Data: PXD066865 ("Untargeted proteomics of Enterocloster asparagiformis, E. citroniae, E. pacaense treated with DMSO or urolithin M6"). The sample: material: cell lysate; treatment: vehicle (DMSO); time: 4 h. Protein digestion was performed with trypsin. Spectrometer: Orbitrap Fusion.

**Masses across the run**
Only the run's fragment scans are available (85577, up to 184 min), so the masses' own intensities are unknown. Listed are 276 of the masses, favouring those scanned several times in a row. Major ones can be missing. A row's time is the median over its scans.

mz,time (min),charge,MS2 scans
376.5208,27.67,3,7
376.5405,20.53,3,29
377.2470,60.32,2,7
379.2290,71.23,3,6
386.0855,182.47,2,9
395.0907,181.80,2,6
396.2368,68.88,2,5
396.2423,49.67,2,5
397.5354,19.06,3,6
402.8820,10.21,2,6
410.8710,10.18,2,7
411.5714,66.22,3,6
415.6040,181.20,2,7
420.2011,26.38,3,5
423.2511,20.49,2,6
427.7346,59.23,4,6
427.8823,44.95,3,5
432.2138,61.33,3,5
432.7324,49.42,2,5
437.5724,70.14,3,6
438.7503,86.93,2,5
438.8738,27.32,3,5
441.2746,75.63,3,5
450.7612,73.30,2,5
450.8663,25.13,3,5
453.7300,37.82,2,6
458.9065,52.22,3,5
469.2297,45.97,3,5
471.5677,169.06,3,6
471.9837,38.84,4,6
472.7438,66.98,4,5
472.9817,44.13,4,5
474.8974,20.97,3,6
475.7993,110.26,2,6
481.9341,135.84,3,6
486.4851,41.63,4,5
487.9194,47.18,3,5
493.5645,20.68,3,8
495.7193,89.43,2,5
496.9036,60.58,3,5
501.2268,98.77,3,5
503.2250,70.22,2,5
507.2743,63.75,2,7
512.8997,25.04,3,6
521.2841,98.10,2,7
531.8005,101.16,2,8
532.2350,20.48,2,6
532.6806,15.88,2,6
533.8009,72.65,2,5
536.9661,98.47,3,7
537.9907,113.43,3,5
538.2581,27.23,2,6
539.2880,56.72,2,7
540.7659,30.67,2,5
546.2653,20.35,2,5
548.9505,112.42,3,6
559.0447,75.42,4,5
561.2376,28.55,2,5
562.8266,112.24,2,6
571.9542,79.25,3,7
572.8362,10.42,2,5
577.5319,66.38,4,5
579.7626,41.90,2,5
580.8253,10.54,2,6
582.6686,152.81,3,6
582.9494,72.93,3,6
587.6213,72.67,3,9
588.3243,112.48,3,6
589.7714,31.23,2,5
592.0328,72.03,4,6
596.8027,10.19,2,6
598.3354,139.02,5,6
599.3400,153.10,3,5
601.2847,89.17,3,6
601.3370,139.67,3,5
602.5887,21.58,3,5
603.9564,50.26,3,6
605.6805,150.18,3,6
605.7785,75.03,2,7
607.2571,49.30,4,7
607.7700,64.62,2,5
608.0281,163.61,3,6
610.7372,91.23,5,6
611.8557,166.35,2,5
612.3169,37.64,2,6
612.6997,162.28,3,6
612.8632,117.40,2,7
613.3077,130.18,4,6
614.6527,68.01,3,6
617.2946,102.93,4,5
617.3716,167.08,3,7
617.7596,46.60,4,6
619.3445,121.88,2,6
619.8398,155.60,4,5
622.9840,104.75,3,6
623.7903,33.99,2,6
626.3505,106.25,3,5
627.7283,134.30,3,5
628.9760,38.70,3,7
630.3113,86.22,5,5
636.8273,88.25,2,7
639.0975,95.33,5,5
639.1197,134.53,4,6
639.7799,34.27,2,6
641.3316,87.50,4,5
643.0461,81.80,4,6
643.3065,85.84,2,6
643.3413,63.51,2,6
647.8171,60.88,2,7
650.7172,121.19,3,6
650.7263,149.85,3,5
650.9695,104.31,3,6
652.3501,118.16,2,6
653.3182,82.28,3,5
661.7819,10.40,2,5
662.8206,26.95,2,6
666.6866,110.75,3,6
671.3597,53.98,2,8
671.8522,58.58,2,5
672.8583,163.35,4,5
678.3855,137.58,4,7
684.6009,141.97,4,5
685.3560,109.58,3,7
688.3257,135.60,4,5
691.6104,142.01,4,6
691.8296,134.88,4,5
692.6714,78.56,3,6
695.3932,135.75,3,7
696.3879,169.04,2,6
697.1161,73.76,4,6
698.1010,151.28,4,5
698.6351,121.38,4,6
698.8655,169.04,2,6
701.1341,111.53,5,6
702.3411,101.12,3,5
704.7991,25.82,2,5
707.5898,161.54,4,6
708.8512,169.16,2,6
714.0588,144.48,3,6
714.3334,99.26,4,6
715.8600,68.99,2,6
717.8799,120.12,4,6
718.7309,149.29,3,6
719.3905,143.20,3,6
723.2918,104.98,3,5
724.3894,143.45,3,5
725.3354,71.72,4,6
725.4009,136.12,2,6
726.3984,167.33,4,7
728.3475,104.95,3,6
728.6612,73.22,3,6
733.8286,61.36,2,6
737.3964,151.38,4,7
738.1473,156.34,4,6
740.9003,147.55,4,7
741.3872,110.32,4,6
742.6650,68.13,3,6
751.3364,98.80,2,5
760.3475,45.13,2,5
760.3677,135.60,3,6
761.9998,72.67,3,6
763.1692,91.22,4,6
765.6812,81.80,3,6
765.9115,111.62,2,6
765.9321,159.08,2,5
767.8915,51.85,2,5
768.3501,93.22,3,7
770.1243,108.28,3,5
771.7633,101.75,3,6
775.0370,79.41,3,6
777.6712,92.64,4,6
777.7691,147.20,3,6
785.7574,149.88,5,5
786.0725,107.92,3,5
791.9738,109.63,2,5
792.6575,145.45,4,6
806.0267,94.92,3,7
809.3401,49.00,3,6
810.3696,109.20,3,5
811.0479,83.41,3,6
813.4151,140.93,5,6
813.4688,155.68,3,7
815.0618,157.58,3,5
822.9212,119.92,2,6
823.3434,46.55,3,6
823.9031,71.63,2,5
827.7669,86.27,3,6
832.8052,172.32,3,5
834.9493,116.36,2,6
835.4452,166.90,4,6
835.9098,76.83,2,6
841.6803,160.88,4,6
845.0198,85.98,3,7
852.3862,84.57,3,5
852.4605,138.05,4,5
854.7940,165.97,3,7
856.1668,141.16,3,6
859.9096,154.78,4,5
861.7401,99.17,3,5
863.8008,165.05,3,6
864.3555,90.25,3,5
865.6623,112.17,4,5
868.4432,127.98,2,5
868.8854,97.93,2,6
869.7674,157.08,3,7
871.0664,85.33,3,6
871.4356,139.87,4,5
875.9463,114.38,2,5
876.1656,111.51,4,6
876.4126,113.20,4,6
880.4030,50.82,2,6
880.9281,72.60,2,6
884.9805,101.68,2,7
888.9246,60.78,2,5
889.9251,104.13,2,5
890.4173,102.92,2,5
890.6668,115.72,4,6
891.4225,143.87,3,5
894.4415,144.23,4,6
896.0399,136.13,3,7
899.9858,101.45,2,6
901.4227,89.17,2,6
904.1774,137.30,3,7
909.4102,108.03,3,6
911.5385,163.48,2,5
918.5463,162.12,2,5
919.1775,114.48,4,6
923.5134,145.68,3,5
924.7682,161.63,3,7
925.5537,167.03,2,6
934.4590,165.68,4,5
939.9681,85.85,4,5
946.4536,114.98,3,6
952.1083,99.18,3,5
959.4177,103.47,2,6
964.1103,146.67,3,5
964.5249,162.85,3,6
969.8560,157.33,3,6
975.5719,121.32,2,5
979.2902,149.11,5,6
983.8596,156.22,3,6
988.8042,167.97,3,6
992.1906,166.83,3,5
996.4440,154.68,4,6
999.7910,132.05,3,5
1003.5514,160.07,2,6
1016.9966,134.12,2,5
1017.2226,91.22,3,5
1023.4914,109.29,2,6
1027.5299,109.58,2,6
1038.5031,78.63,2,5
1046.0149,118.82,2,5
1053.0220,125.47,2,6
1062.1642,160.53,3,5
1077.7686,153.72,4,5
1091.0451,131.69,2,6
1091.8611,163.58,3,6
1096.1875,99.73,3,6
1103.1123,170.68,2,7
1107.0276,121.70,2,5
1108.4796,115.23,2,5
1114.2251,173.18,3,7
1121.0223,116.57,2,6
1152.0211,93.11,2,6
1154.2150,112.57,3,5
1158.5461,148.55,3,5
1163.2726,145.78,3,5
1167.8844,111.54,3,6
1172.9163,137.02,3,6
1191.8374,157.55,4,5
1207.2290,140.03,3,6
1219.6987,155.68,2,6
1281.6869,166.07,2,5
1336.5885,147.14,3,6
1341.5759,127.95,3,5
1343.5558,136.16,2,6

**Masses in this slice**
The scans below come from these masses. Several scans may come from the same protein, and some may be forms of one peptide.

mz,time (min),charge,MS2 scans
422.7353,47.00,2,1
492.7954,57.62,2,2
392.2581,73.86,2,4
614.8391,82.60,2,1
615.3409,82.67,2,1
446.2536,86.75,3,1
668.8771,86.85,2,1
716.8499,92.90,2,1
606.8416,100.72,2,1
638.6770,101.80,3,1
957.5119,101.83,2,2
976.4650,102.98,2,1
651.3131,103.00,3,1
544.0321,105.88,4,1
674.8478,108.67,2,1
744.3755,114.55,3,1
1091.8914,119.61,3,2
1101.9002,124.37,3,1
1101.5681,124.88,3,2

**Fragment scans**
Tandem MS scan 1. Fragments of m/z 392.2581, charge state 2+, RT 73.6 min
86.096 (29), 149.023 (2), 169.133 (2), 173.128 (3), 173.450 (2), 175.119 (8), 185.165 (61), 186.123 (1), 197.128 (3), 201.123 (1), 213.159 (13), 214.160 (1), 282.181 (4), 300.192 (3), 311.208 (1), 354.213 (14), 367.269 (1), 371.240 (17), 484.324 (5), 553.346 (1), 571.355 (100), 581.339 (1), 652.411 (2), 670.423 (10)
Best hit: LVSLPVR
Estimated confidence: very strong
Protein: a variant or close relative of V-type ATP synthase alpha chain (atpA, A0ABV1D1J5, Enterocloster hominis)
Peak identities: 175.119: y1, 371.240: y3, 484.324: y4, 571.355: y5, 670.423: y6, 213.159: b2, 300.192: b3, 354.213: y3-NH3, 553.346: y5-H2O, 652.411: y6-H2O, 282.181: b3-H2O, 185.165: a2, 169.133: int(PV-CO), 173.128: int(SL-CO), 197.128: int(PV), 201.123: int(SL), 86.096: L/I immonium

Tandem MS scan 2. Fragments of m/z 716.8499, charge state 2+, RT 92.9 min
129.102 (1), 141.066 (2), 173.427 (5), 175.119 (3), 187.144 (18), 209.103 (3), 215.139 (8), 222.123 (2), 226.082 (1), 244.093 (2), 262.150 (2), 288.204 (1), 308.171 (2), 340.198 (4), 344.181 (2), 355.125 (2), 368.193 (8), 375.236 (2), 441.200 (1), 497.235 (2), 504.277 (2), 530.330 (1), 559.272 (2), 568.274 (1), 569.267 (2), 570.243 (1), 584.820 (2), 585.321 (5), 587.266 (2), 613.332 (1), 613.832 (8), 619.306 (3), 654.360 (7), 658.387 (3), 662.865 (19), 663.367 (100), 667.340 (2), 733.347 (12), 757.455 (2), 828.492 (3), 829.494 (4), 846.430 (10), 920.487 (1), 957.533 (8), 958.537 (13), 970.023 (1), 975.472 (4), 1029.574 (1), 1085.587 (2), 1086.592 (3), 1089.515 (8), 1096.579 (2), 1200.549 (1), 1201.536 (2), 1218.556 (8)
Best hit: TLENEINDELSR
Estimated confidence: very strong
Protein: a variant or close relative of V-type ATP synthase alpha chain (atpA, A0ABV1D1J5, Enterocloster hominis)
Peak identities: 175.119: y1, 262.150: y2, 375.236: y3, 504.277: y4, 619.306: y5, 733.347: y6, 846.430: y7, 975.472: y8, 1089.515: y9, 1218.556: y10, 215.139: b2, 344.181: b3, 587.266: b5, 1200.549: y10-H2O, 1201.536: y10-NH3, 441.200: b4-NH3, 570.243: b5-NH3, 187.144: a2, 559.272: a5

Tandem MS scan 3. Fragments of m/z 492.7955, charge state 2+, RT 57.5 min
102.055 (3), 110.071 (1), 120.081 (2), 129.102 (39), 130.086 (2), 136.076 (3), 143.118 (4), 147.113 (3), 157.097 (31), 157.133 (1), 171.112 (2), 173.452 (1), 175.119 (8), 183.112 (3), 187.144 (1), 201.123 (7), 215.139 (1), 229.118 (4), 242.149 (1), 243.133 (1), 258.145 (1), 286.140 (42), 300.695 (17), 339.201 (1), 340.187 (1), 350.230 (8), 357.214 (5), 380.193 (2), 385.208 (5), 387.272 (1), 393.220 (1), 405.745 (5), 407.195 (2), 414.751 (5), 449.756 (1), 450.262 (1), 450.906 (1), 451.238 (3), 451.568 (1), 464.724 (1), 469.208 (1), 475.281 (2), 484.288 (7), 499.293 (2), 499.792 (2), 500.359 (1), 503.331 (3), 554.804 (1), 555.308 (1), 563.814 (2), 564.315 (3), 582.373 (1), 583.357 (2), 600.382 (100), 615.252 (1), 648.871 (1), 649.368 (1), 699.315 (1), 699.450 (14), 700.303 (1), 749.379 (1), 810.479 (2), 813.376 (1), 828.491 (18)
Best hit: GVEVPSLKR
Estimated confidence: very strong
Protein: V-type ATP synthase alpha chain (atpA, A0ABV1D1J5, Enterocloster hominis)
Peak identities: 175.119: y1, 503.331: y4, 600.382: y5, 300.695: y5++, 699.450: y6, 350.230: y6++, 828.491: y7, 414.751: y7++, 157.097: b2, 286.140: b3, 385.208: b4, 810.479: b8, 582.373: y5-H2O, 583.357: y5-NH3, 129.102: a2, 258.145: a3, 357.214: a4, 183.112: int(SL-H2O), 201.123: int(SL), 229.118: int(VE), 102.055: E immonium

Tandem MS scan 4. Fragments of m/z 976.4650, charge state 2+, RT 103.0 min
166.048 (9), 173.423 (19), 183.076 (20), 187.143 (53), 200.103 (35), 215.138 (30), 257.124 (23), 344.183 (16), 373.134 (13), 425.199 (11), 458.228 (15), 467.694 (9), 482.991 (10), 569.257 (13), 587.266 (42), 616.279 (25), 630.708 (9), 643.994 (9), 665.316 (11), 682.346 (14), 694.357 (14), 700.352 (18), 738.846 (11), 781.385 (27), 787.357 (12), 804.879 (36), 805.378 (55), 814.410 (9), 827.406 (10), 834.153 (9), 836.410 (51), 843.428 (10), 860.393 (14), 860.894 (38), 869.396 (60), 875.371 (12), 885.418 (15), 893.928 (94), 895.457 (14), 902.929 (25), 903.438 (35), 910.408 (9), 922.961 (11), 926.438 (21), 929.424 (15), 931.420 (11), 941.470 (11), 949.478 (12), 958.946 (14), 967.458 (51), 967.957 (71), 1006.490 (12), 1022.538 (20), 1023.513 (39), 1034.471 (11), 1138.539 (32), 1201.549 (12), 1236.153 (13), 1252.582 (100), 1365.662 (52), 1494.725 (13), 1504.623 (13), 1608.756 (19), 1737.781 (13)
Against scan 2, this peptide measures about 519.23 Da heavier. Shared peaks include scan 2's b2, b3 and b5. Shifted by that mass: that scan's y1 to 694.357 (y5 here), y2 to 781.385 (y6 here), y4 to 1023.513 (y8 here), y5 to 1138.539 (y9 here), y6 to 1252.582 (y10 here).
Best hit: TLENEINDELSRKEDF
Estimated confidence: very strong
Protein: a variant or close relative of V-type ATP synthase alpha chain (atpA, A0ABV1D1J5, Enterocloster hominis)
Peak identities: 694.357: y5, 781.385: y6, 1023.513: y8, 1138.539: y9, 1252.582: y10, 1365.662: y11, 1494.725: y12, 1608.756: y13, 804.879: y13++, 1737.781: y14, 869.396: y14++, 215.138: b2, 344.183: b3, 458.228: b4, 587.266: b5, 700.352: b6, 814.410: b7, 929.424: b8, 836.410: b14++, 893.928: b15++, 1006.490: y8-NH3, 738.846: y12-H2O++, 860.393: y14-H2O++, 860.894: y14-NH3++, 569.257: b5-H2O, 682.346: b6-H2O, 827.406: b14-H2O++, 885.418: b15-NH3++, 187.143: a2, 967.458: parent-H2O++, 967.957: parent-NH3++, 373.134: int(ENE), 805.378: y13++ isotope

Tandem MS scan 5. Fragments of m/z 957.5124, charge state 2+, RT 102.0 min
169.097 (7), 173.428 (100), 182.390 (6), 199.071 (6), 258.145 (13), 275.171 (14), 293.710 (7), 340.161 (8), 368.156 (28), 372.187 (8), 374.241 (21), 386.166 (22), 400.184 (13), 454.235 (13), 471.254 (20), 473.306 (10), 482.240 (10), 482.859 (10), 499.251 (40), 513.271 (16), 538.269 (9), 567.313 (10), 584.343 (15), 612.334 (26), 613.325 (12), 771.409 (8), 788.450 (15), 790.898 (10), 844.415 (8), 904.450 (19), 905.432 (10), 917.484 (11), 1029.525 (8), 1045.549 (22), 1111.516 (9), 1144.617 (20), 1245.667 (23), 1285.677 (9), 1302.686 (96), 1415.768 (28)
Best hit: VGGGDIIGTVQETDVVVQK
Estimated confidence: very strong
Protein: a variant or close relative of V-type ATP synthase alpha chain (atpA, A0ABV1D1J5, Enterocloster hominis)
Peak identities: 275.171: y2, 374.241: y3, 473.306: y4, 788.450: y7, 917.484: y8, 1045.549: y9, 1144.617: y10, 1245.667: y11, 1302.686: y12, 1415.768: y13, 386.166: b5, 499.251: b6, 612.334: b7, 258.145: y2-NH3, 368.156: b5-H2O, 471.254: a6

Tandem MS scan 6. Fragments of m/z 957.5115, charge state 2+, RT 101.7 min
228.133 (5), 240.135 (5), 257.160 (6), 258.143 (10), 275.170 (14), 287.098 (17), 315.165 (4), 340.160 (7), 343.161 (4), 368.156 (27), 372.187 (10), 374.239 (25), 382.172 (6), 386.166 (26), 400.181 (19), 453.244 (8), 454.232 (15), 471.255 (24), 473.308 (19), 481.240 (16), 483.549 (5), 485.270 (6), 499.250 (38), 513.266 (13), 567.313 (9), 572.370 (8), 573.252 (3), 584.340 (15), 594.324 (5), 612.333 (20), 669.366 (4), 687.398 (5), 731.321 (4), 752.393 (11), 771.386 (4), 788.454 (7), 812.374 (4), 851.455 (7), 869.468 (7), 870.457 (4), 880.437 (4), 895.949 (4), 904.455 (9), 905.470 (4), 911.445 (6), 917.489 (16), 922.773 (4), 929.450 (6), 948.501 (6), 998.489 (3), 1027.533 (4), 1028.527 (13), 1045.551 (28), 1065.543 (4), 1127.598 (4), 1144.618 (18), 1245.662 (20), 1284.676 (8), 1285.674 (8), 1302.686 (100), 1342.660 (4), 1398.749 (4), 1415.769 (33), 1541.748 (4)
The same precursor as scan 5 and at about the same time. Shared peaks include that scan's y4, y7, y8, y9, y10, y11, y12 and y13.
Best hit: VGGGDIIGTVQETDVVVQK
Estimated confidence: very strong
Protein: a variant or close relative of V-type ATP synthase alpha chain (atpA, A0ABV1D1J5, Enterocloster hominis)
Peak identities: 275.170: y2, 374.239: y3, 473.308: y4, 572.370: y5, 687.398: y6, 788.454: y7, 917.489: y8, 1045.551: y9, 1144.618: y10, 1245.662: y11, 1302.686: y12, 1415.769: y13, 386.166: b5, 499.250: b6, 612.333: b7, 869.468: b10, 1342.660: b14, 257.160: y2-H2O, 258.143: y2-NH3, 1027.533: y9-H2O, 1028.527: y9-NH3, 1127.598: y10-NH3, 1284.676: y12-H2O, 1285.674: y12-NH3, 1398.749: y13-NH3, 870.457: y17-H2O++, 368.156: b5-H2O, 481.240: b6-H2O, 594.324: b7-H2O, 752.393: b9-H2O, 851.455: b10-H2O, 471.255: a6, 584.340: a7, 948.501: parent-H2O++, 228.133: int(VQ), 287.098: int(GGGD), 343.161: int(GGDI)

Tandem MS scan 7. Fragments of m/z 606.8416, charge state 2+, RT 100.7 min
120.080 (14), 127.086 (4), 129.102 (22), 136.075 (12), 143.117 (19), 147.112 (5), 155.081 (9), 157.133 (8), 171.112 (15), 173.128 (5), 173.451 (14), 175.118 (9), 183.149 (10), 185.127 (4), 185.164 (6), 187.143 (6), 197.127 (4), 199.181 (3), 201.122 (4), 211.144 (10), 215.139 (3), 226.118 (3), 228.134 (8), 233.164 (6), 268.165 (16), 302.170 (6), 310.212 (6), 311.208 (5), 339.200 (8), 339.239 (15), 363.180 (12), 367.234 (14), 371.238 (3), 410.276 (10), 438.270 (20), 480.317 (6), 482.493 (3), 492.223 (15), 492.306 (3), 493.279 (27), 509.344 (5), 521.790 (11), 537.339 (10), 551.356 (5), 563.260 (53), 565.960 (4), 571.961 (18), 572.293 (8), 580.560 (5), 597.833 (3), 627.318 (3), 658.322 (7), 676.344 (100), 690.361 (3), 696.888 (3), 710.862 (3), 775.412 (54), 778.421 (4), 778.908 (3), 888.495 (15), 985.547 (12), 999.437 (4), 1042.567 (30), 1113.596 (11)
Best hit: VAGPLVIAEGMR
Estimated confidence: very strong
Protein: V-type ATP synthase alpha chain (atpA, A0ABV1D1J5, Enterocloster hominis)
Peak identities: 175.118: y1, 363.180: y3, 492.223: y4, 563.260: y5, 676.344: y6, 775.412: y7, 888.495: y8, 985.547: y9, 493.279: y9++, 1042.567: y10, 521.790: y10++, 1113.596: y11, 171.112: b2, 228.134: b3, 438.270: b5, 537.339: b6, 143.117: a2, 410.276: a5, 509.344: a6, 597.833: parent-H2O++, 127.086: int(GP-CO), 155.081: int(GP), 157.133: int(IA-CO), 183.149: int(PL-CO), 185.127: int(IA), 211.144: int(PL), 226.118: int(AGP), 268.165: int(GPL), 310.212: int(PLV), 339.200: int(AGPL), 367.234: int(GPLV)

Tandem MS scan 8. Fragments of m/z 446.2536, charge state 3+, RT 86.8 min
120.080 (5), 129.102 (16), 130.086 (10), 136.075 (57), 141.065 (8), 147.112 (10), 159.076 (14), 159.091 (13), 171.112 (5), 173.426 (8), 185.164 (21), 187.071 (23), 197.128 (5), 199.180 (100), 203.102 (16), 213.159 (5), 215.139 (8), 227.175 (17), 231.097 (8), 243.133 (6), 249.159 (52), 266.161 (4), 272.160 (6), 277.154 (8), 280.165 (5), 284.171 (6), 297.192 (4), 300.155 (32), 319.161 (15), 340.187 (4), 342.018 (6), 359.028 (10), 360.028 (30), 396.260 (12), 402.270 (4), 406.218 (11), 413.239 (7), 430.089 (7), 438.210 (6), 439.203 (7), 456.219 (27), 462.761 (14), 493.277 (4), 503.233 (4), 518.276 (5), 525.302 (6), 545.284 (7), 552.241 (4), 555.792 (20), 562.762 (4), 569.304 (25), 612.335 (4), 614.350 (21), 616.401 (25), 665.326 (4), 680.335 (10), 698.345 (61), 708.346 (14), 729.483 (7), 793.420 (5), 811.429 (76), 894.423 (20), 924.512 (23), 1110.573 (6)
Best hit: LIGEIIEIHGDK
Estimated confidence: very strong
Protein: V-type ATP synthase alpha chain (atpA, A0ABV1D1J5, Enterocloster hominis)
Peak identities: 147.112: y1, 319.161: y3, 456.219: y4, 569.304: y5, 698.345: y6, 811.429: y7, 406.218: y7++, 924.512: y8, 462.761: y8++, 1110.573: y10, 555.792: y10++, 612.335: y11++, 227.175: b2, 413.239: b4, 129.102: y1-H2O, 130.086: y1-NH3, 438.210: y4-H2O, 680.335: y6-H2O, 793.420: y7-H2O, 518.276: y9-H2O++, 199.180: a2, 159.076: int(GE-CO), 171.112: int(IG), 187.071: int(GE), 215.139: int(EI-CO), 243.133: int(EI), 300.155: int(IGE), 493.277: int(IEIH)

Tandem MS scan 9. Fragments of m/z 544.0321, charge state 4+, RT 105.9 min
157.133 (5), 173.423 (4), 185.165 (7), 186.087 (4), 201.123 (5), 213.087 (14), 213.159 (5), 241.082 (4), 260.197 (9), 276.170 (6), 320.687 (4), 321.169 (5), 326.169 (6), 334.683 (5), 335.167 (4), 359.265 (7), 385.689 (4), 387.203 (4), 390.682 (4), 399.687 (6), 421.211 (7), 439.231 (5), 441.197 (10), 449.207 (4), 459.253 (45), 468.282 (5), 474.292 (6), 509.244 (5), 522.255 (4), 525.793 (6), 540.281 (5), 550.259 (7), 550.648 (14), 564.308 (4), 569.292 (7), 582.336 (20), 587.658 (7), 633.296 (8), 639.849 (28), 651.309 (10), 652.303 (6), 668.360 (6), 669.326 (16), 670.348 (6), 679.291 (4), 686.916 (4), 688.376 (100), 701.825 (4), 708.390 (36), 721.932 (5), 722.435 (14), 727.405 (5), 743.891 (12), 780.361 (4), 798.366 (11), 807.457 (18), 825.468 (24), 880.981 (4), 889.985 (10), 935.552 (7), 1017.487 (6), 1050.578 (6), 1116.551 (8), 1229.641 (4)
Best hit: FKYTEEPDLDKVYADVIK
Estimated confidence: very strong
Protein: a variant or close relative of V-type ATP synthase alpha chain (atpA, A0ABV1D1J5, Enterocloster hominis)
Peak identities: 260.197: y2, 359.265: y3, 474.292: y4, 708.390: y6, 807.457: y7, 935.552: y8, 468.282: y8++, 1050.578: y9, 525.793: y9++, 582.336: y10++, 639.849: y11++, 688.376: y12++, 459.253: y12+++, 276.170: b2, 439.231: b3, 540.281: b4, 669.326: b5, 335.167: b5++, 798.366: b6, 399.687: b6++, 743.891: y13-H2O++, 651.309: b5-H2O, 652.303: b5-NH3, 780.361: b6-H2O, 390.682: b6-H2O++, 185.165: int(VI-CO), 213.087: int(PD), 213.159: int(VI), 326.169: int(PDL), 441.197: int(PDLD), 522.255: int(KYTE), 569.292: int(PDLDK), 668.360: int(PDLDKV)

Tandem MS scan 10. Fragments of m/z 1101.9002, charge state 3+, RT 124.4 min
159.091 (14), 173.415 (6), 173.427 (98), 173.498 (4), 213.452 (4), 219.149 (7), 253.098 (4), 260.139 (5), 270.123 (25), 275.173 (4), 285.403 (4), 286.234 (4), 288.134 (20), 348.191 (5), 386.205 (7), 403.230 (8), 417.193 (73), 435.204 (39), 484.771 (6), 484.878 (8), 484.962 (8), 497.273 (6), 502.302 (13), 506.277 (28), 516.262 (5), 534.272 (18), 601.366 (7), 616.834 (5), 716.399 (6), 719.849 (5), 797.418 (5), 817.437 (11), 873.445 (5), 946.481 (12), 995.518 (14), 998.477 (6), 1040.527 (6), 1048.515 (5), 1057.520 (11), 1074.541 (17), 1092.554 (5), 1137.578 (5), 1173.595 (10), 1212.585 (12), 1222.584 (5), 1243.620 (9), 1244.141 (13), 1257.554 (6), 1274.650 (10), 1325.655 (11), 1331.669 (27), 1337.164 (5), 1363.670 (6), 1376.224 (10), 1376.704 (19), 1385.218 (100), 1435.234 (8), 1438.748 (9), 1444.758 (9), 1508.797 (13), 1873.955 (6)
Best hit: WTFVPSVNVGDKVGSGDIIGTVQETDVVQQK picked at isotope +1
Estimated confidence: moderate
Protein: V-type ATP synthase alpha chain (atpA, A0ABV1D1J5, Enterocloster hominis), if the peptide is right
Peak identities: 275.173: y2, 403.230: y3, 502.302: y4, 601.366: y5, 716.399: y6, 946.481: y8, 1074.541: y9, 1173.595: y10, 1274.650: y11, 1331.669: y12, 1444.758: y13, 1873.955: y18, 1385.218: y27++, 288.134: b2, 435.204: b3, 534.272: b4, 817.437: b7, 873.445: b17++, 1243.620: b24++, 386.205: y3-NH3, 1057.520: y9-NH3, 1376.224: y27-H2O++, 1376.704: y27-NH3++, 270.123: b2-H2O, 417.193: b3-H2O, 516.262: b4-H2O, 260.139: a2, 506.277: a4, 348.191: int(TFV), 497.273: int(PSVNV), 159.091: W immonium

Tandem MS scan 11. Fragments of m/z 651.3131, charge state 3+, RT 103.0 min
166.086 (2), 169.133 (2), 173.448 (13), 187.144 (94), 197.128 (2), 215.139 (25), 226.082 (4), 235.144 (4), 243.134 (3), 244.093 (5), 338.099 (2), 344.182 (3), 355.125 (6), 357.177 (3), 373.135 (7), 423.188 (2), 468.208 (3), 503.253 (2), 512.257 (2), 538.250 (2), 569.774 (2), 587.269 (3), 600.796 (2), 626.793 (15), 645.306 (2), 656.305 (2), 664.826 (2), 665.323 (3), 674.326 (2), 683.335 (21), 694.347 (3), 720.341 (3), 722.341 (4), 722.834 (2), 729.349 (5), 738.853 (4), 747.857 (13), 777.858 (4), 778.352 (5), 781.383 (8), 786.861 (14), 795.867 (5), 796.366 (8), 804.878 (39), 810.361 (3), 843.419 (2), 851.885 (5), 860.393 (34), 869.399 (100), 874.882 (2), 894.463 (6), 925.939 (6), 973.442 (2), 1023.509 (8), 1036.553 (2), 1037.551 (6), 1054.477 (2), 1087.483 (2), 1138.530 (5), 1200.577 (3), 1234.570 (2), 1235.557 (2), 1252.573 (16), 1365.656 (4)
The same neutral mass as scan 4, in a different charge state and at about the same time. Recurring here: that scan's y5, y6, y8, y9, y10, y11, y13++ and y14++.
Best hit: TLENEINDELSRKEDF
Estimated confidence: very strong
Protein: a variant or close relative of V-type ATP synthase alpha chain (atpA, A0ABV1D1J5, Enterocloster hominis)
Peak identities: 166.086: y1, 538.250: y4, 694.347: y5, 781.383: y6, 894.463: y7, 1023.509: y8, 512.257: y8++, 1138.530: y9, 569.774: y9++, 1252.573: y10, 626.793: y10++, 1365.656: y11, 683.335: y11++, 747.857: y12++, 804.878: y13++, 869.399: y14++, 925.939: y15++, 215.139: b2, 344.182: b3, 587.269: b5, 503.253: y8-H2O++, 1234.570: y10-H2O, 1235.557: y10-NH3, 674.326: y11-H2O++, 738.853: y12-H2O++, 795.867: y13-H2O++, 796.366: y13-NH3++, 860.393: y14-H2O++, 197.128: b2-H2O, 187.144: a2, 645.306: parent-H2O+++, 226.082: int(EN-H2O), 243.134: int(LE), 244.093: int(EN), 355.125: int(ENE-H2O), 357.177: int(LEN), 373.135: int(ENE)

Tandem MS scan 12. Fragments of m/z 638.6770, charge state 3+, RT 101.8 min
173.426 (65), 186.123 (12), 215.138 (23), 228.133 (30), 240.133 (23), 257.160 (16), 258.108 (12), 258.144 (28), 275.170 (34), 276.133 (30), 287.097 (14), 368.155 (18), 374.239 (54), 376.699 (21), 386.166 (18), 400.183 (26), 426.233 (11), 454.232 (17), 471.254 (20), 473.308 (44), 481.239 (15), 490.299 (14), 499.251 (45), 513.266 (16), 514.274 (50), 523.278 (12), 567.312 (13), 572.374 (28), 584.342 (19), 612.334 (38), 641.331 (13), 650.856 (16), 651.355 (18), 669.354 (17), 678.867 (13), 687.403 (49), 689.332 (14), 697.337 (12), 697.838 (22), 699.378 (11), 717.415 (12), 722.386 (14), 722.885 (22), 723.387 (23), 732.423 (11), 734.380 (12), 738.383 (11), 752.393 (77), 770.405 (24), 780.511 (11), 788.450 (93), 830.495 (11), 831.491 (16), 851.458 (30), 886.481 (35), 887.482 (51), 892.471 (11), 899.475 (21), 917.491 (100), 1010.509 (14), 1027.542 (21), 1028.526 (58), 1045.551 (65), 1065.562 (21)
The same neutral mass as scan 6, in a different charge state and at about the same time. Recurring here: scan 6's y2, y3, y4, y5, y6, y7, y8 and y9.
Best hit: VGGGDIIGTVQETDVVVQK
Estimated confidence: very strong
Protein: a variant or close relative of V-type ATP synthase alpha chain (atpA, A0ABV1D1J5, Enterocloster hominis)
Peak identities: 275.170: y2, 374.239: y3, 473.308: y4, 572.374: y5, 687.403: y6, 788.450: y7, 917.491: y8, 1045.551: y9, 523.278: y9++, 386.166: b5, 499.251: b6, 612.334: b7, 669.354: b8, 770.405: b9, 257.160: y2-H2O, 258.144: y2-NH3, 899.475: y8-H2O, 1027.542: y9-H2O, 1028.526: y9-NH3, 514.274: y9-H2O++, 699.378: y13-H2O++, 368.155: b5-H2O, 481.239: b6-H2O, 752.393: b9-H2O, 851.458: b10-H2O, 186.123: a3, 471.254: a6, 584.342: a7, 228.133: int(VQ), 258.108: int(QE), 287.097: int(GGGD)

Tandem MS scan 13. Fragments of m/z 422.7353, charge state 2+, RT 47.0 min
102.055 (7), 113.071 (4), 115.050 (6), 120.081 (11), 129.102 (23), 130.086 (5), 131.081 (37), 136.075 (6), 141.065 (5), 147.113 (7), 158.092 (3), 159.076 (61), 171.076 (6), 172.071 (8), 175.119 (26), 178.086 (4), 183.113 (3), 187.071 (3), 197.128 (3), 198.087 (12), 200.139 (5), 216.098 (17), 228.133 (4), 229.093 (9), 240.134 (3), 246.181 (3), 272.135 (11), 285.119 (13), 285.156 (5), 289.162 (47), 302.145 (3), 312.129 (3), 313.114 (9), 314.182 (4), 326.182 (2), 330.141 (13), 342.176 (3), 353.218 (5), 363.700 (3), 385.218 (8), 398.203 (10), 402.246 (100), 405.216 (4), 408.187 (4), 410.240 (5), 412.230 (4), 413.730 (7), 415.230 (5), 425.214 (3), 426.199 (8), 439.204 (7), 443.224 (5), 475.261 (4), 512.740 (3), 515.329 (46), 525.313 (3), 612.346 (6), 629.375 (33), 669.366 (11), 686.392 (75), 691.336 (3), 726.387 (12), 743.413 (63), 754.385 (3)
Best hit: TGGNLLNR
Estimated confidence: very strong
Protein: V-type ATP synthase alpha chain (atpA, A0ABV1D1J5, Enterocloster hominis)
Peak identities: 175.119: y1, 289.162: y2, 402.246: y3, 515.329: y4, 629.375: y5, 686.392: y6, 743.413: y7, 159.076: b2, 216.098: b3, 330.141: b4, 443.224: b5, 158.092: y1-NH3, 272.135: y2-NH3, 385.218: y3-NH3, 612.346: y5-NH3, 669.366: y6-NH3, 726.387: y7-NH3, 363.700: y7-NH3++, 141.065: b2-H2O, 198.087: b3-H2O, 312.129: b4-H2O, 313.114: b4-NH3, 425.214: b5-H2O, 426.199: b5-NH3, 131.081: a2, 302.145: a4, 415.230: a5, 413.730: parent-H2O++, 115.050: int(GG), 172.071: int(GN), 200.139: int(NL-CO), 228.133: int(NL), 229.093: int(GGN), 285.156: int(GNL), 342.176: int(GGNL)

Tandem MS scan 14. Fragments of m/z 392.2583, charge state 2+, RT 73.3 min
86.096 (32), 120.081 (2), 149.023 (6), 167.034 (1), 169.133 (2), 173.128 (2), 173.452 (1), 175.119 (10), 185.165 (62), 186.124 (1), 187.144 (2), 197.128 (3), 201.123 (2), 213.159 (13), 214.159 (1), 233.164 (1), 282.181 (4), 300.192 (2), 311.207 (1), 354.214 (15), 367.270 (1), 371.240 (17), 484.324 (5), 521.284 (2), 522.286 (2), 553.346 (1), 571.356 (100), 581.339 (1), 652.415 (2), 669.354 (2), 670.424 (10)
The same precursor as scan 1 and at about the same time. Recurring here: scan 1's b2, b3, y1, y3, y4, y5 and y6.
Best hit: LVSLPVR
Estimated confidence: very strong
Protein: a variant or close relative of V-type ATP synthase alpha chain (atpA, A0ABV1D1J5, Enterocloster hominis)
Peak identities: 175.119: y1, 371.240: y3, 484.324: y4, 571.356: y5, 670.424: y6, 213.159: b2, 300.192: b3, 354.214: y3-NH3, 553.346: y5-H2O, 652.415: y6-H2O, 282.181: b3-H2O, 185.165: a2, 169.133: int(PV-CO), 173.128: int(SL-CO), 197.128: int(PV), 201.123: int(SL), 86.096: L/I immonium

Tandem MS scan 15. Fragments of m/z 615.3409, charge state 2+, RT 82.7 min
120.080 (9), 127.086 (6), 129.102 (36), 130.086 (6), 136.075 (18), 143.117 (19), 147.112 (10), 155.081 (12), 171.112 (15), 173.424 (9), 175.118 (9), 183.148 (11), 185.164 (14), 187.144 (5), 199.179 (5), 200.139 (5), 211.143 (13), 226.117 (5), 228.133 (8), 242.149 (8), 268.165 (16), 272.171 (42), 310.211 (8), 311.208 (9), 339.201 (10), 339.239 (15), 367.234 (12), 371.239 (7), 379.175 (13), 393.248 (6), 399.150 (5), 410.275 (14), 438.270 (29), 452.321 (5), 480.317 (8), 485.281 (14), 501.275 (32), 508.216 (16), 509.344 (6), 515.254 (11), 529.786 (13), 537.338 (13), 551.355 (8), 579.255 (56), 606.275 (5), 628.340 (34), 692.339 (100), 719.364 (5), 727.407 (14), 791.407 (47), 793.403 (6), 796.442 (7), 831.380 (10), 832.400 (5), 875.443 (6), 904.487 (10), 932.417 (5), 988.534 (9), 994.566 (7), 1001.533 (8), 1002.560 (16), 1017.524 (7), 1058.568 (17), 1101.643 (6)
Best hit: VAGPLVIAEGM[Oxidation]R picked at isotope +1
Estimated confidence: very strong
Protein: V-type ATP synthase alpha chain (atpA, A0ABV1D1J5, Enterocloster hominis)
Peak identities: 175.118: y1, 379.175: y3, 508.216: y4, 579.255: y5, 692.339: y6, 791.407: y7, 904.487: y8, 1001.533: y9, 501.275: y9++, 1058.568: y10, 529.786: y10++, 171.112: b2, 228.133: b3, 438.270: b5, 537.338: b6, 515.254: y5-CH4SO, 628.340: y6-CH4SO, 727.407: y7-CH4SO, 994.566: y10-CH4SO, 143.117: a2, 200.139: a3, 410.275: a5, 509.344: a6, 127.086: int(GP-CO), 155.081: int(GP), 183.148: int(PL-CO), 211.143: int(PL), 226.117: int(AGP), 268.165: int(GPL), 310.211: int(PLV), 339.201: int(AGPL), 367.234: int(GPLV)

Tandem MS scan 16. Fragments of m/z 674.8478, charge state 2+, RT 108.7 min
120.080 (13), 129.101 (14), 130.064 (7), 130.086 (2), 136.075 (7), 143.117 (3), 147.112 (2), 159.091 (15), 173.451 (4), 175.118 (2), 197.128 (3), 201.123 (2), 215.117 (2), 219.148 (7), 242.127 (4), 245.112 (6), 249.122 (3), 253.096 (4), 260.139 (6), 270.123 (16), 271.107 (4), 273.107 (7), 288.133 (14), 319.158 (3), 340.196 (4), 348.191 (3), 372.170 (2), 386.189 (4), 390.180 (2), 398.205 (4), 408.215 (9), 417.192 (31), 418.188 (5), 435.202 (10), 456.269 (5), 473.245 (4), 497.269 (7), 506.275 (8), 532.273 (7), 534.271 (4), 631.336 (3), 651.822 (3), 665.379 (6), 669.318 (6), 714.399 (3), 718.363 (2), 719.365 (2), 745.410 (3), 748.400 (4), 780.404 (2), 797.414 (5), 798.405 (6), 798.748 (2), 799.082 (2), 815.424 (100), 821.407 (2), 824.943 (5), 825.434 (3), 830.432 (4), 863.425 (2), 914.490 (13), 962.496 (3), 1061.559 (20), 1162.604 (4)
Best hit: WTFVPSVNVGDK
Estimated confidence: very strong
Protein: V-type ATP synthase alpha chain (atpA, A0ABV1D1J5, Enterocloster hominis)
Peak identities: 147.112: y1, 319.158: y3, 532.273: y5, 815.424: y8, 408.215: y8++, 914.490: y9, 1061.559: y10, 1162.604: y11, 288.133: b2, 435.202: b3, 534.271: b4, 718.363: b6, 129.101: y1-H2O, 130.086: y1-NH3, 245.112: y2-NH3, 797.414: y8-H2O, 798.405: y8-NH3, 270.123: b2-H2O, 417.192: b3-H2O, 260.139: a2, 506.275: a4, 197.128: int(VP), 249.122: int(TF), 348.191: int(TFV), 398.205: int(PSVN), 497.269: int(PSVNV), 120.080: F immonium, 159.091: W immonium

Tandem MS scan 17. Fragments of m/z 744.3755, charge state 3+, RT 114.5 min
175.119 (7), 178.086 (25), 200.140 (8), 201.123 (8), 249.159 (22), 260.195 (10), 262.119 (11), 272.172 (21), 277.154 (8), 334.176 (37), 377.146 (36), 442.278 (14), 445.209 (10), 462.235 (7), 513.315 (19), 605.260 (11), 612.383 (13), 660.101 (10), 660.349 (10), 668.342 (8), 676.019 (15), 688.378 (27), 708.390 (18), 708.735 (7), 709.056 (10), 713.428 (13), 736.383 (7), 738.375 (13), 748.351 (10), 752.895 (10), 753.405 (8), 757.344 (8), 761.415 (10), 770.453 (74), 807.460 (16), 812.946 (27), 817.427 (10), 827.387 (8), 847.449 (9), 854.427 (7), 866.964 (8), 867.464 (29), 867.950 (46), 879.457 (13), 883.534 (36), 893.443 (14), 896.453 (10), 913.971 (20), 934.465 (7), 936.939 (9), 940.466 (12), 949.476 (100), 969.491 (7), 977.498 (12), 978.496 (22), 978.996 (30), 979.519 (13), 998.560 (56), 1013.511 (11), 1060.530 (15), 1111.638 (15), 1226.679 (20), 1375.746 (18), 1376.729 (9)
Compared with scan 9, the neutral mass is about 58.01 Da heavier. The peaks in common include scan 9's y2, y6, y7 and y12++. Moved by the same mass: scan 9's b2 to 334.176.
Best hit: FK[Carboxymethyl]YTEEPDLDKVYADVIK
Estimated confidence: moderate
Protein: a variant or close relative of V-type ATP synthase alpha chain (atpA, A0ABV1D1J5, Enterocloster hominis), if the peptide is right
Peak identities: 260.195: y2, 708.390: y6, 807.460: y7, 1375.746: y12, 688.378: y12++, 752.895: y13++, 817.427: y14++, 867.950: y15++, 949.476: y16++, 334.176: b2, 936.939: b15++, 940.466: y16-H2O++, 738.375: parent-H2O+++

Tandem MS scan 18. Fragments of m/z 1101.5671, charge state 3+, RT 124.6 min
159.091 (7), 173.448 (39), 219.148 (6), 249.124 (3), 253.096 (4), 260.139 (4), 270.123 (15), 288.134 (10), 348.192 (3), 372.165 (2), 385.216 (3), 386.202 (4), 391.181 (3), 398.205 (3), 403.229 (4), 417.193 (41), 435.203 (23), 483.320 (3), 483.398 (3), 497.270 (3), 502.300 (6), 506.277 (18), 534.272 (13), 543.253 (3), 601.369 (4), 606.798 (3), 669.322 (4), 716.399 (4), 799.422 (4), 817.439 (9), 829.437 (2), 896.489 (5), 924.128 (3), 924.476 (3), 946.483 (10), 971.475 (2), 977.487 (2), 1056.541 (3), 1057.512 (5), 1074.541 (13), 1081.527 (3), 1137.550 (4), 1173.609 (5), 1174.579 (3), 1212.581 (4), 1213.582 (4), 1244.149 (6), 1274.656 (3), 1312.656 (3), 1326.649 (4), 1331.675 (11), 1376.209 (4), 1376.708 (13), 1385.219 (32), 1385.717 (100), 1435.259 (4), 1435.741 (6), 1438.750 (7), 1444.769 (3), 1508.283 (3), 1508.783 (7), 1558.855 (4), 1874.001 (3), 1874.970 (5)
Against scan 16, the neutral mass is about 1954.00 Da heavier. The peaks in common include that scan's b2, b3 and b4. Shifted by that mass, divided by the ion's charge: scan 16's y8++ to 1385.219 (y27++ here).
Best hit: WTFVPSVNVGDKVGSGDIIGTVQETDVVQQK
Estimated confidence: strong
Protein: V-type ATP synthase alpha chain (atpA, A0ABV1D1J5, Enterocloster hominis)
Peak identities: 403.229: y3, 502.300: y4, 601.369: y5, 716.399: y6, 946.483: y8, 1074.541: y9, 1173.609: y10, 1274.656: y11, 1331.675: y12, 1444.769: y13, 1385.219: y27++, 1508.283: y29++, 288.134: b2, 435.203: b3, 534.272: b4, 386.202: y3-NH3, 1056.541: y9-H2O, 1057.512: y9-NH3, 1376.209: y27-H2O++, 1376.708: y27-NH3++, 270.123: b2-H2O, 417.193: b3-H2O, 799.422: b7-H2O, 1312.656: b12-H2O, 260.139: a2, 506.277: a4, 249.124: int(TF), 348.192: int(TFV), 398.205: int(PSVN), 497.270: int(PSVNV), 159.091: W immonium, 1385.717: y27++ isotope, 1508.783: y29++ isotope

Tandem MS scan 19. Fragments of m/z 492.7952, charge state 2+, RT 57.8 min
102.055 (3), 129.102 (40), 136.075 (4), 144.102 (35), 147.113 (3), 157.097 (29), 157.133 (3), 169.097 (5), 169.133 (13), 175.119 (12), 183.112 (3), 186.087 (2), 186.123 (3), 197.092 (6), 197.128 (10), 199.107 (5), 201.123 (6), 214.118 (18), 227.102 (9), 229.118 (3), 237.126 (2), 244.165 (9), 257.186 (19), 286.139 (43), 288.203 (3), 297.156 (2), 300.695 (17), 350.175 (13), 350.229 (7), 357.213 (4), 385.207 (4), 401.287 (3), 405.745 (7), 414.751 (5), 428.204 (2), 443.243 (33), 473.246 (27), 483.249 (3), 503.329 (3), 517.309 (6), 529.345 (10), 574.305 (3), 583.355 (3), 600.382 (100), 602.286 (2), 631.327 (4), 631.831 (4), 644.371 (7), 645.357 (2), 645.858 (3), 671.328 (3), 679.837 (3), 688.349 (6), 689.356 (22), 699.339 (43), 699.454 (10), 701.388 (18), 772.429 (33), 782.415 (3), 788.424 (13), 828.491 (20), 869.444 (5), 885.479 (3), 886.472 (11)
Same precursor as scan 3 and at about the same time. Shared peaks include that scan's y1, y4, y5, y5++, y6, y6++, y7 and y7++.
Best hit: GVEVPSLKR
Estimated confidence: very strong
Protein: V-type ATP synthase alpha chain (atpA, A0ABV1D1J5, Enterocloster hominis)
Peak identities: 175.119: y1, 503.329: y4, 600.382: y5, 300.695: y5++, 699.454: y6, 350.229: y6++, 828.491: y7, 414.751: y7++, 157.097: b2, 286.139: b3, 385.207: b4, 583.355: y5-NH3, 129.102: a2, 357.213: a4, 102.055: E immonium
Probably co-isolated: VNAGDQLIR (2+), giving 214.118: b2, 288.203: y2, 401.287: y3, 529.345: y4, 644.371: y5, 701.388: y6, 772.429: y7, 886.472: y8

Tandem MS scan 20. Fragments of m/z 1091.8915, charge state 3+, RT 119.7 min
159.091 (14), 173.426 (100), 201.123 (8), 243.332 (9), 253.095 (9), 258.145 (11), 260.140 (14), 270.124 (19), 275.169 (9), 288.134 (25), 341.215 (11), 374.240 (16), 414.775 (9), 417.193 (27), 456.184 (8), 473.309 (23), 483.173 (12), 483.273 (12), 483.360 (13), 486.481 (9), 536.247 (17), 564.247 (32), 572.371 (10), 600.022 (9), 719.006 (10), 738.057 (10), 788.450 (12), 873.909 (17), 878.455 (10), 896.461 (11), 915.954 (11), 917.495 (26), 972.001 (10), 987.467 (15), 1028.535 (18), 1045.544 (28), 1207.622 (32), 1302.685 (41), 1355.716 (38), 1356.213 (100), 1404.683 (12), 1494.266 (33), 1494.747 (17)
Against scan 5, this peptide measures about 1359.64 Da heavier. The peaks in common include scan 5's y2, y3, y4, y7, y8, y9 and y12.
Best hit: WTFEPTVAQGDKVGGGDIIGTVQETDVVVQK
Estimated confidence: strong
Protein: a variant or close relative of V-type ATP synthase alpha chain (atpA, A0ABV1D1J5, Enterocloster hominis)
Peak identities: 275.169: y2, 374.240: y3, 473.309: y4, 572.371: y5, 788.450: y7, 917.495: y8, 1045.544: y9, 1302.685: y12, 1355.716: y27++, 288.134: b2, 564.247: b4, 258.145: y2-NH3, 1028.535: y9-NH3, 270.124: b2-H2O, 417.193: b3-H2O, 260.140: a2, 536.247: a4, 201.123: int(TV), 159.091: W immonium, 1356.213: y27++ isotope

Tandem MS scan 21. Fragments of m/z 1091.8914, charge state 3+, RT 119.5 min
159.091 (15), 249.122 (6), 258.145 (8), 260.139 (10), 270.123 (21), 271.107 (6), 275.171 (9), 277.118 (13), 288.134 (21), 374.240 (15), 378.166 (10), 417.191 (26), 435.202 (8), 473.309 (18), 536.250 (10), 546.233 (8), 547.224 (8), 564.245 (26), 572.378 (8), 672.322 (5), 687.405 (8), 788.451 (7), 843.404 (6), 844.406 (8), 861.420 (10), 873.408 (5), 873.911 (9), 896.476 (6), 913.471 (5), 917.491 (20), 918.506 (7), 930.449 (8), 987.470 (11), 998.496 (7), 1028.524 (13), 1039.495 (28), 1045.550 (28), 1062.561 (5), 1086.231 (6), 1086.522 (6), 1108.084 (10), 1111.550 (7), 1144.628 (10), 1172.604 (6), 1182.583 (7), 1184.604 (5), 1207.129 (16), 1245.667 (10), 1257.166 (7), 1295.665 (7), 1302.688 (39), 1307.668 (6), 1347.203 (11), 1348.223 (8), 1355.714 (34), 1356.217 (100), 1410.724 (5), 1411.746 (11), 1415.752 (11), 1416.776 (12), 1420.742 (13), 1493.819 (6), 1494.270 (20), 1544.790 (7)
The same precursor as scan 20 and at about the same time. Shared peaks include scan 20's y3, y4, y5, y7, y8, y9, y12 and y27++.
Best hit: WTFEPTVAQGDKVGGGDIIGTVQETDVVVQK
Estimated confidence: very strong
Protein: a variant or close relative of V-type ATP synthase alpha chain (atpA, A0ABV1D1J5, Enterocloster hominis)
Peak identities: 275.171: y2, 374.240: y3, 473.309: y4, 572.378: y5, 687.405: y6, 788.451: y7, 917.491: y8, 1045.550: y9, 1144.628: y10, 1245.667: y11, 1302.688: y12, 1207.129: y24++, 1355.714: y27++, 288.134: b2, 435.202: b3, 564.245: b4, 861.420: b7, 873.408: b17++, 258.145: y2-NH3, 1028.524: y9-NH3, 1347.203: y27-NH3++, 270.123: b2-H2O, 417.191: b3-H2O, 546.233: b4-H2O, 843.404: b7-H2O, 672.322: b12-NH3++, 260.139: a2, 536.250: a4, 249.122: int(TF), 277.118: int(FE), 378.166: int(TFE), 159.091: W immonium, 873.911: b17++ isotope, 1356.217: y27++ isotope

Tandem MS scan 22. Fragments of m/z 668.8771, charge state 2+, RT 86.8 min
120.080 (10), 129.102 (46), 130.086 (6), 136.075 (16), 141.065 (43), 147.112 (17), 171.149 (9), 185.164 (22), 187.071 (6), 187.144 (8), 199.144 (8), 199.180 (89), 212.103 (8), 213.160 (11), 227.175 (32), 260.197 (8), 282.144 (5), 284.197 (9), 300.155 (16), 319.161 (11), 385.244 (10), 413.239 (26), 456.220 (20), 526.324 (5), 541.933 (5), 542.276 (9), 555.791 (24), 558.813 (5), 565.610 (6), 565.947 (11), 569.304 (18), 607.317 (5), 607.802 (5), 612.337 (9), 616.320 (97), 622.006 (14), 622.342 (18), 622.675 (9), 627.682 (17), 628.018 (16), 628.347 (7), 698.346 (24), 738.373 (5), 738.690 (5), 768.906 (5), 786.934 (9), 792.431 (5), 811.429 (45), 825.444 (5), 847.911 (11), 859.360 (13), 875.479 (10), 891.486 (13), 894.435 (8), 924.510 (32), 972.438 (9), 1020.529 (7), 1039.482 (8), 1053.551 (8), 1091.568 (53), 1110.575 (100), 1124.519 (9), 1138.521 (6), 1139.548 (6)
Same neutral mass as scan 8, in a different charge state and at about the same time. Shared peaks include scan 8's y4, y5, y6, y7, y8, y10, y10++ and y11++.
Best hit: LIGEIIEIHGDK
Estimated confidence: very strong
Protein: V-type ATP synthase alpha chain (atpA, A0ABV1D1J5, Enterocloster hominis)
Peak identities: 147.112: y1, 319.161: y3, 456.220: y4, 569.304: y5, 698.346: y6, 811.429: y7, 924.510: y8, 1053.551: y9, 1110.575: y10, 555.791: y10++, 612.337: y11++, 227.175: b2, 284.197: b3, 413.239: b4, 526.324: b5, 129.102: y1-H2O, 130.086: y1-NH3, 199.180: a2, 385.244: a4, 187.071: int(GE), 282.144: int(IGE-H2O), 300.155: int(IGE)

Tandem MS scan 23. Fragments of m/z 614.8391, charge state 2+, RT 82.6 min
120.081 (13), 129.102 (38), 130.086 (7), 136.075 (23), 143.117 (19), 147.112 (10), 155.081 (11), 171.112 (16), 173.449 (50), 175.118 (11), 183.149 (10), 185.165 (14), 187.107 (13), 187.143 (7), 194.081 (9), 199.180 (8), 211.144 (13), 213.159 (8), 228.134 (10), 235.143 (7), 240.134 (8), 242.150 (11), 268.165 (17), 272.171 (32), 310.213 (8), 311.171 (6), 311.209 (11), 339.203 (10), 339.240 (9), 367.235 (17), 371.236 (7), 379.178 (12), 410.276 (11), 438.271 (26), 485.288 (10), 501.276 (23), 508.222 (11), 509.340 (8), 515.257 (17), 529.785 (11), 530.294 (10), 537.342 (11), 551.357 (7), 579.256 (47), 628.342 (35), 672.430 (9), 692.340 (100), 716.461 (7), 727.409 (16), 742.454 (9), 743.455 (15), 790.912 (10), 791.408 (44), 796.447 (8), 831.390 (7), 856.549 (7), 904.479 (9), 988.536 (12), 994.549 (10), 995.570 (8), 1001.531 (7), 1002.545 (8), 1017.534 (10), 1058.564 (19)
Against scan 7, the neutral mass is about 16.00 Da heavier. The peaks in common include that scan's b2, b3, b5, b6 and y1. Moved by the same mass: that scan's y3 to 379.178, y4 to 508.222, y5 to 579.256, y6 to 692.340, y7 to 791.408.
Best hit: VAGPLVIAEGM[Oxidation]R
Estimated confidence: very strong
Protein: V-type ATP synthase alpha chain (atpA, A0ABV1D1J5, Enterocloster hominis)
Peak identities: 175.118: y1, 379.178: y3, 508.222: y4, 579.256: y5, 692.340: y6, 791.408: y7, 1001.531: y9, 501.276: y9++, 1058.564: y10, 529.785: y10++, 171.112: b2, 228.134: b3, 438.271: b5, 537.342: b6, 515.257: y5-CH4SO, 628.342: y6-CH4SO, 727.409: y7-CH4SO, 143.117: a2, 410.276: a5, 268.165: int(GPL), 310.213: int(PLV), 339.203: int(AGPL), 367.235: int(GPLV)

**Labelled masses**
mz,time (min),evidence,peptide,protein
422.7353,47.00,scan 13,TGGNLLNR,atpA
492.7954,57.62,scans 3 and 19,GVEVPSLKR,atpA
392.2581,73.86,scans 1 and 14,LVSLPVR,a variant or close relative of atpA
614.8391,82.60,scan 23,VAGPLVIAEGM[Oxidation]R,atpA
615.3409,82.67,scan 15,VAGPLVIAEGM[Oxidation]R picked at isotope +1,atpA
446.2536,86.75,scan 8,LIGEIIEIHGDK,atpA
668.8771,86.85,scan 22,LIGEIIEIHGDK,atpA
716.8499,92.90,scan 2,TLENEINDELSR,a variant or close relative of atpA
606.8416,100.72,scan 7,VAGPLVIAEGMR,atpA
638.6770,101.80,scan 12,VGGGDIIGTVQETDVVVQK,a variant or close relative of atpA
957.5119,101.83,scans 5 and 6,VGGGDIIGTVQETDVVVQK,a variant or close relative of atpA
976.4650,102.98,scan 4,TLENEINDELSRKEDF,a variant or close relative of atpA
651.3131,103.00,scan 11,TLENEINDELSRKEDF,a variant or close relative of atpA
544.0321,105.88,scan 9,FKYTEEPDLDKVYADVIK,a variant or close relative of atpA
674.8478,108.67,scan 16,WTFVPSVNVGDK,atpA
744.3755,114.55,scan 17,FK[Carboxymethyl]YTEEPDLDKVYADVIK (uncertain),"a variant or close relative of atpA, if the peptide is right"
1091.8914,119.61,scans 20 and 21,WTFEPTVAQGDKVGGGDIIGTVQETDVVVQK,a variant or close relative of atpA
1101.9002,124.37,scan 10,WTFVPSVNVGDKVGSGDIIGTVQETDVVQQK picked at isotope +1 (uncertain),"atpA, if the peptide is right"
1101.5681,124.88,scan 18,WTFVPSVNVGDKVGSGDIIGTVQETDVVQQK,atpA

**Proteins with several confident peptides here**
- Scans 1, 2, 3, 4, 5, 6, 7, 8, 9, 11, 12, 13, 14, 15, 16, 18, 19, 20, 21, 22 and 23: 12 peptides of V-type ATP synthase alpha chain (atpA, A0ABV1D1J5, Enterocloster hominis) or of its close relatives. Scans 10 and 17 may belong here too.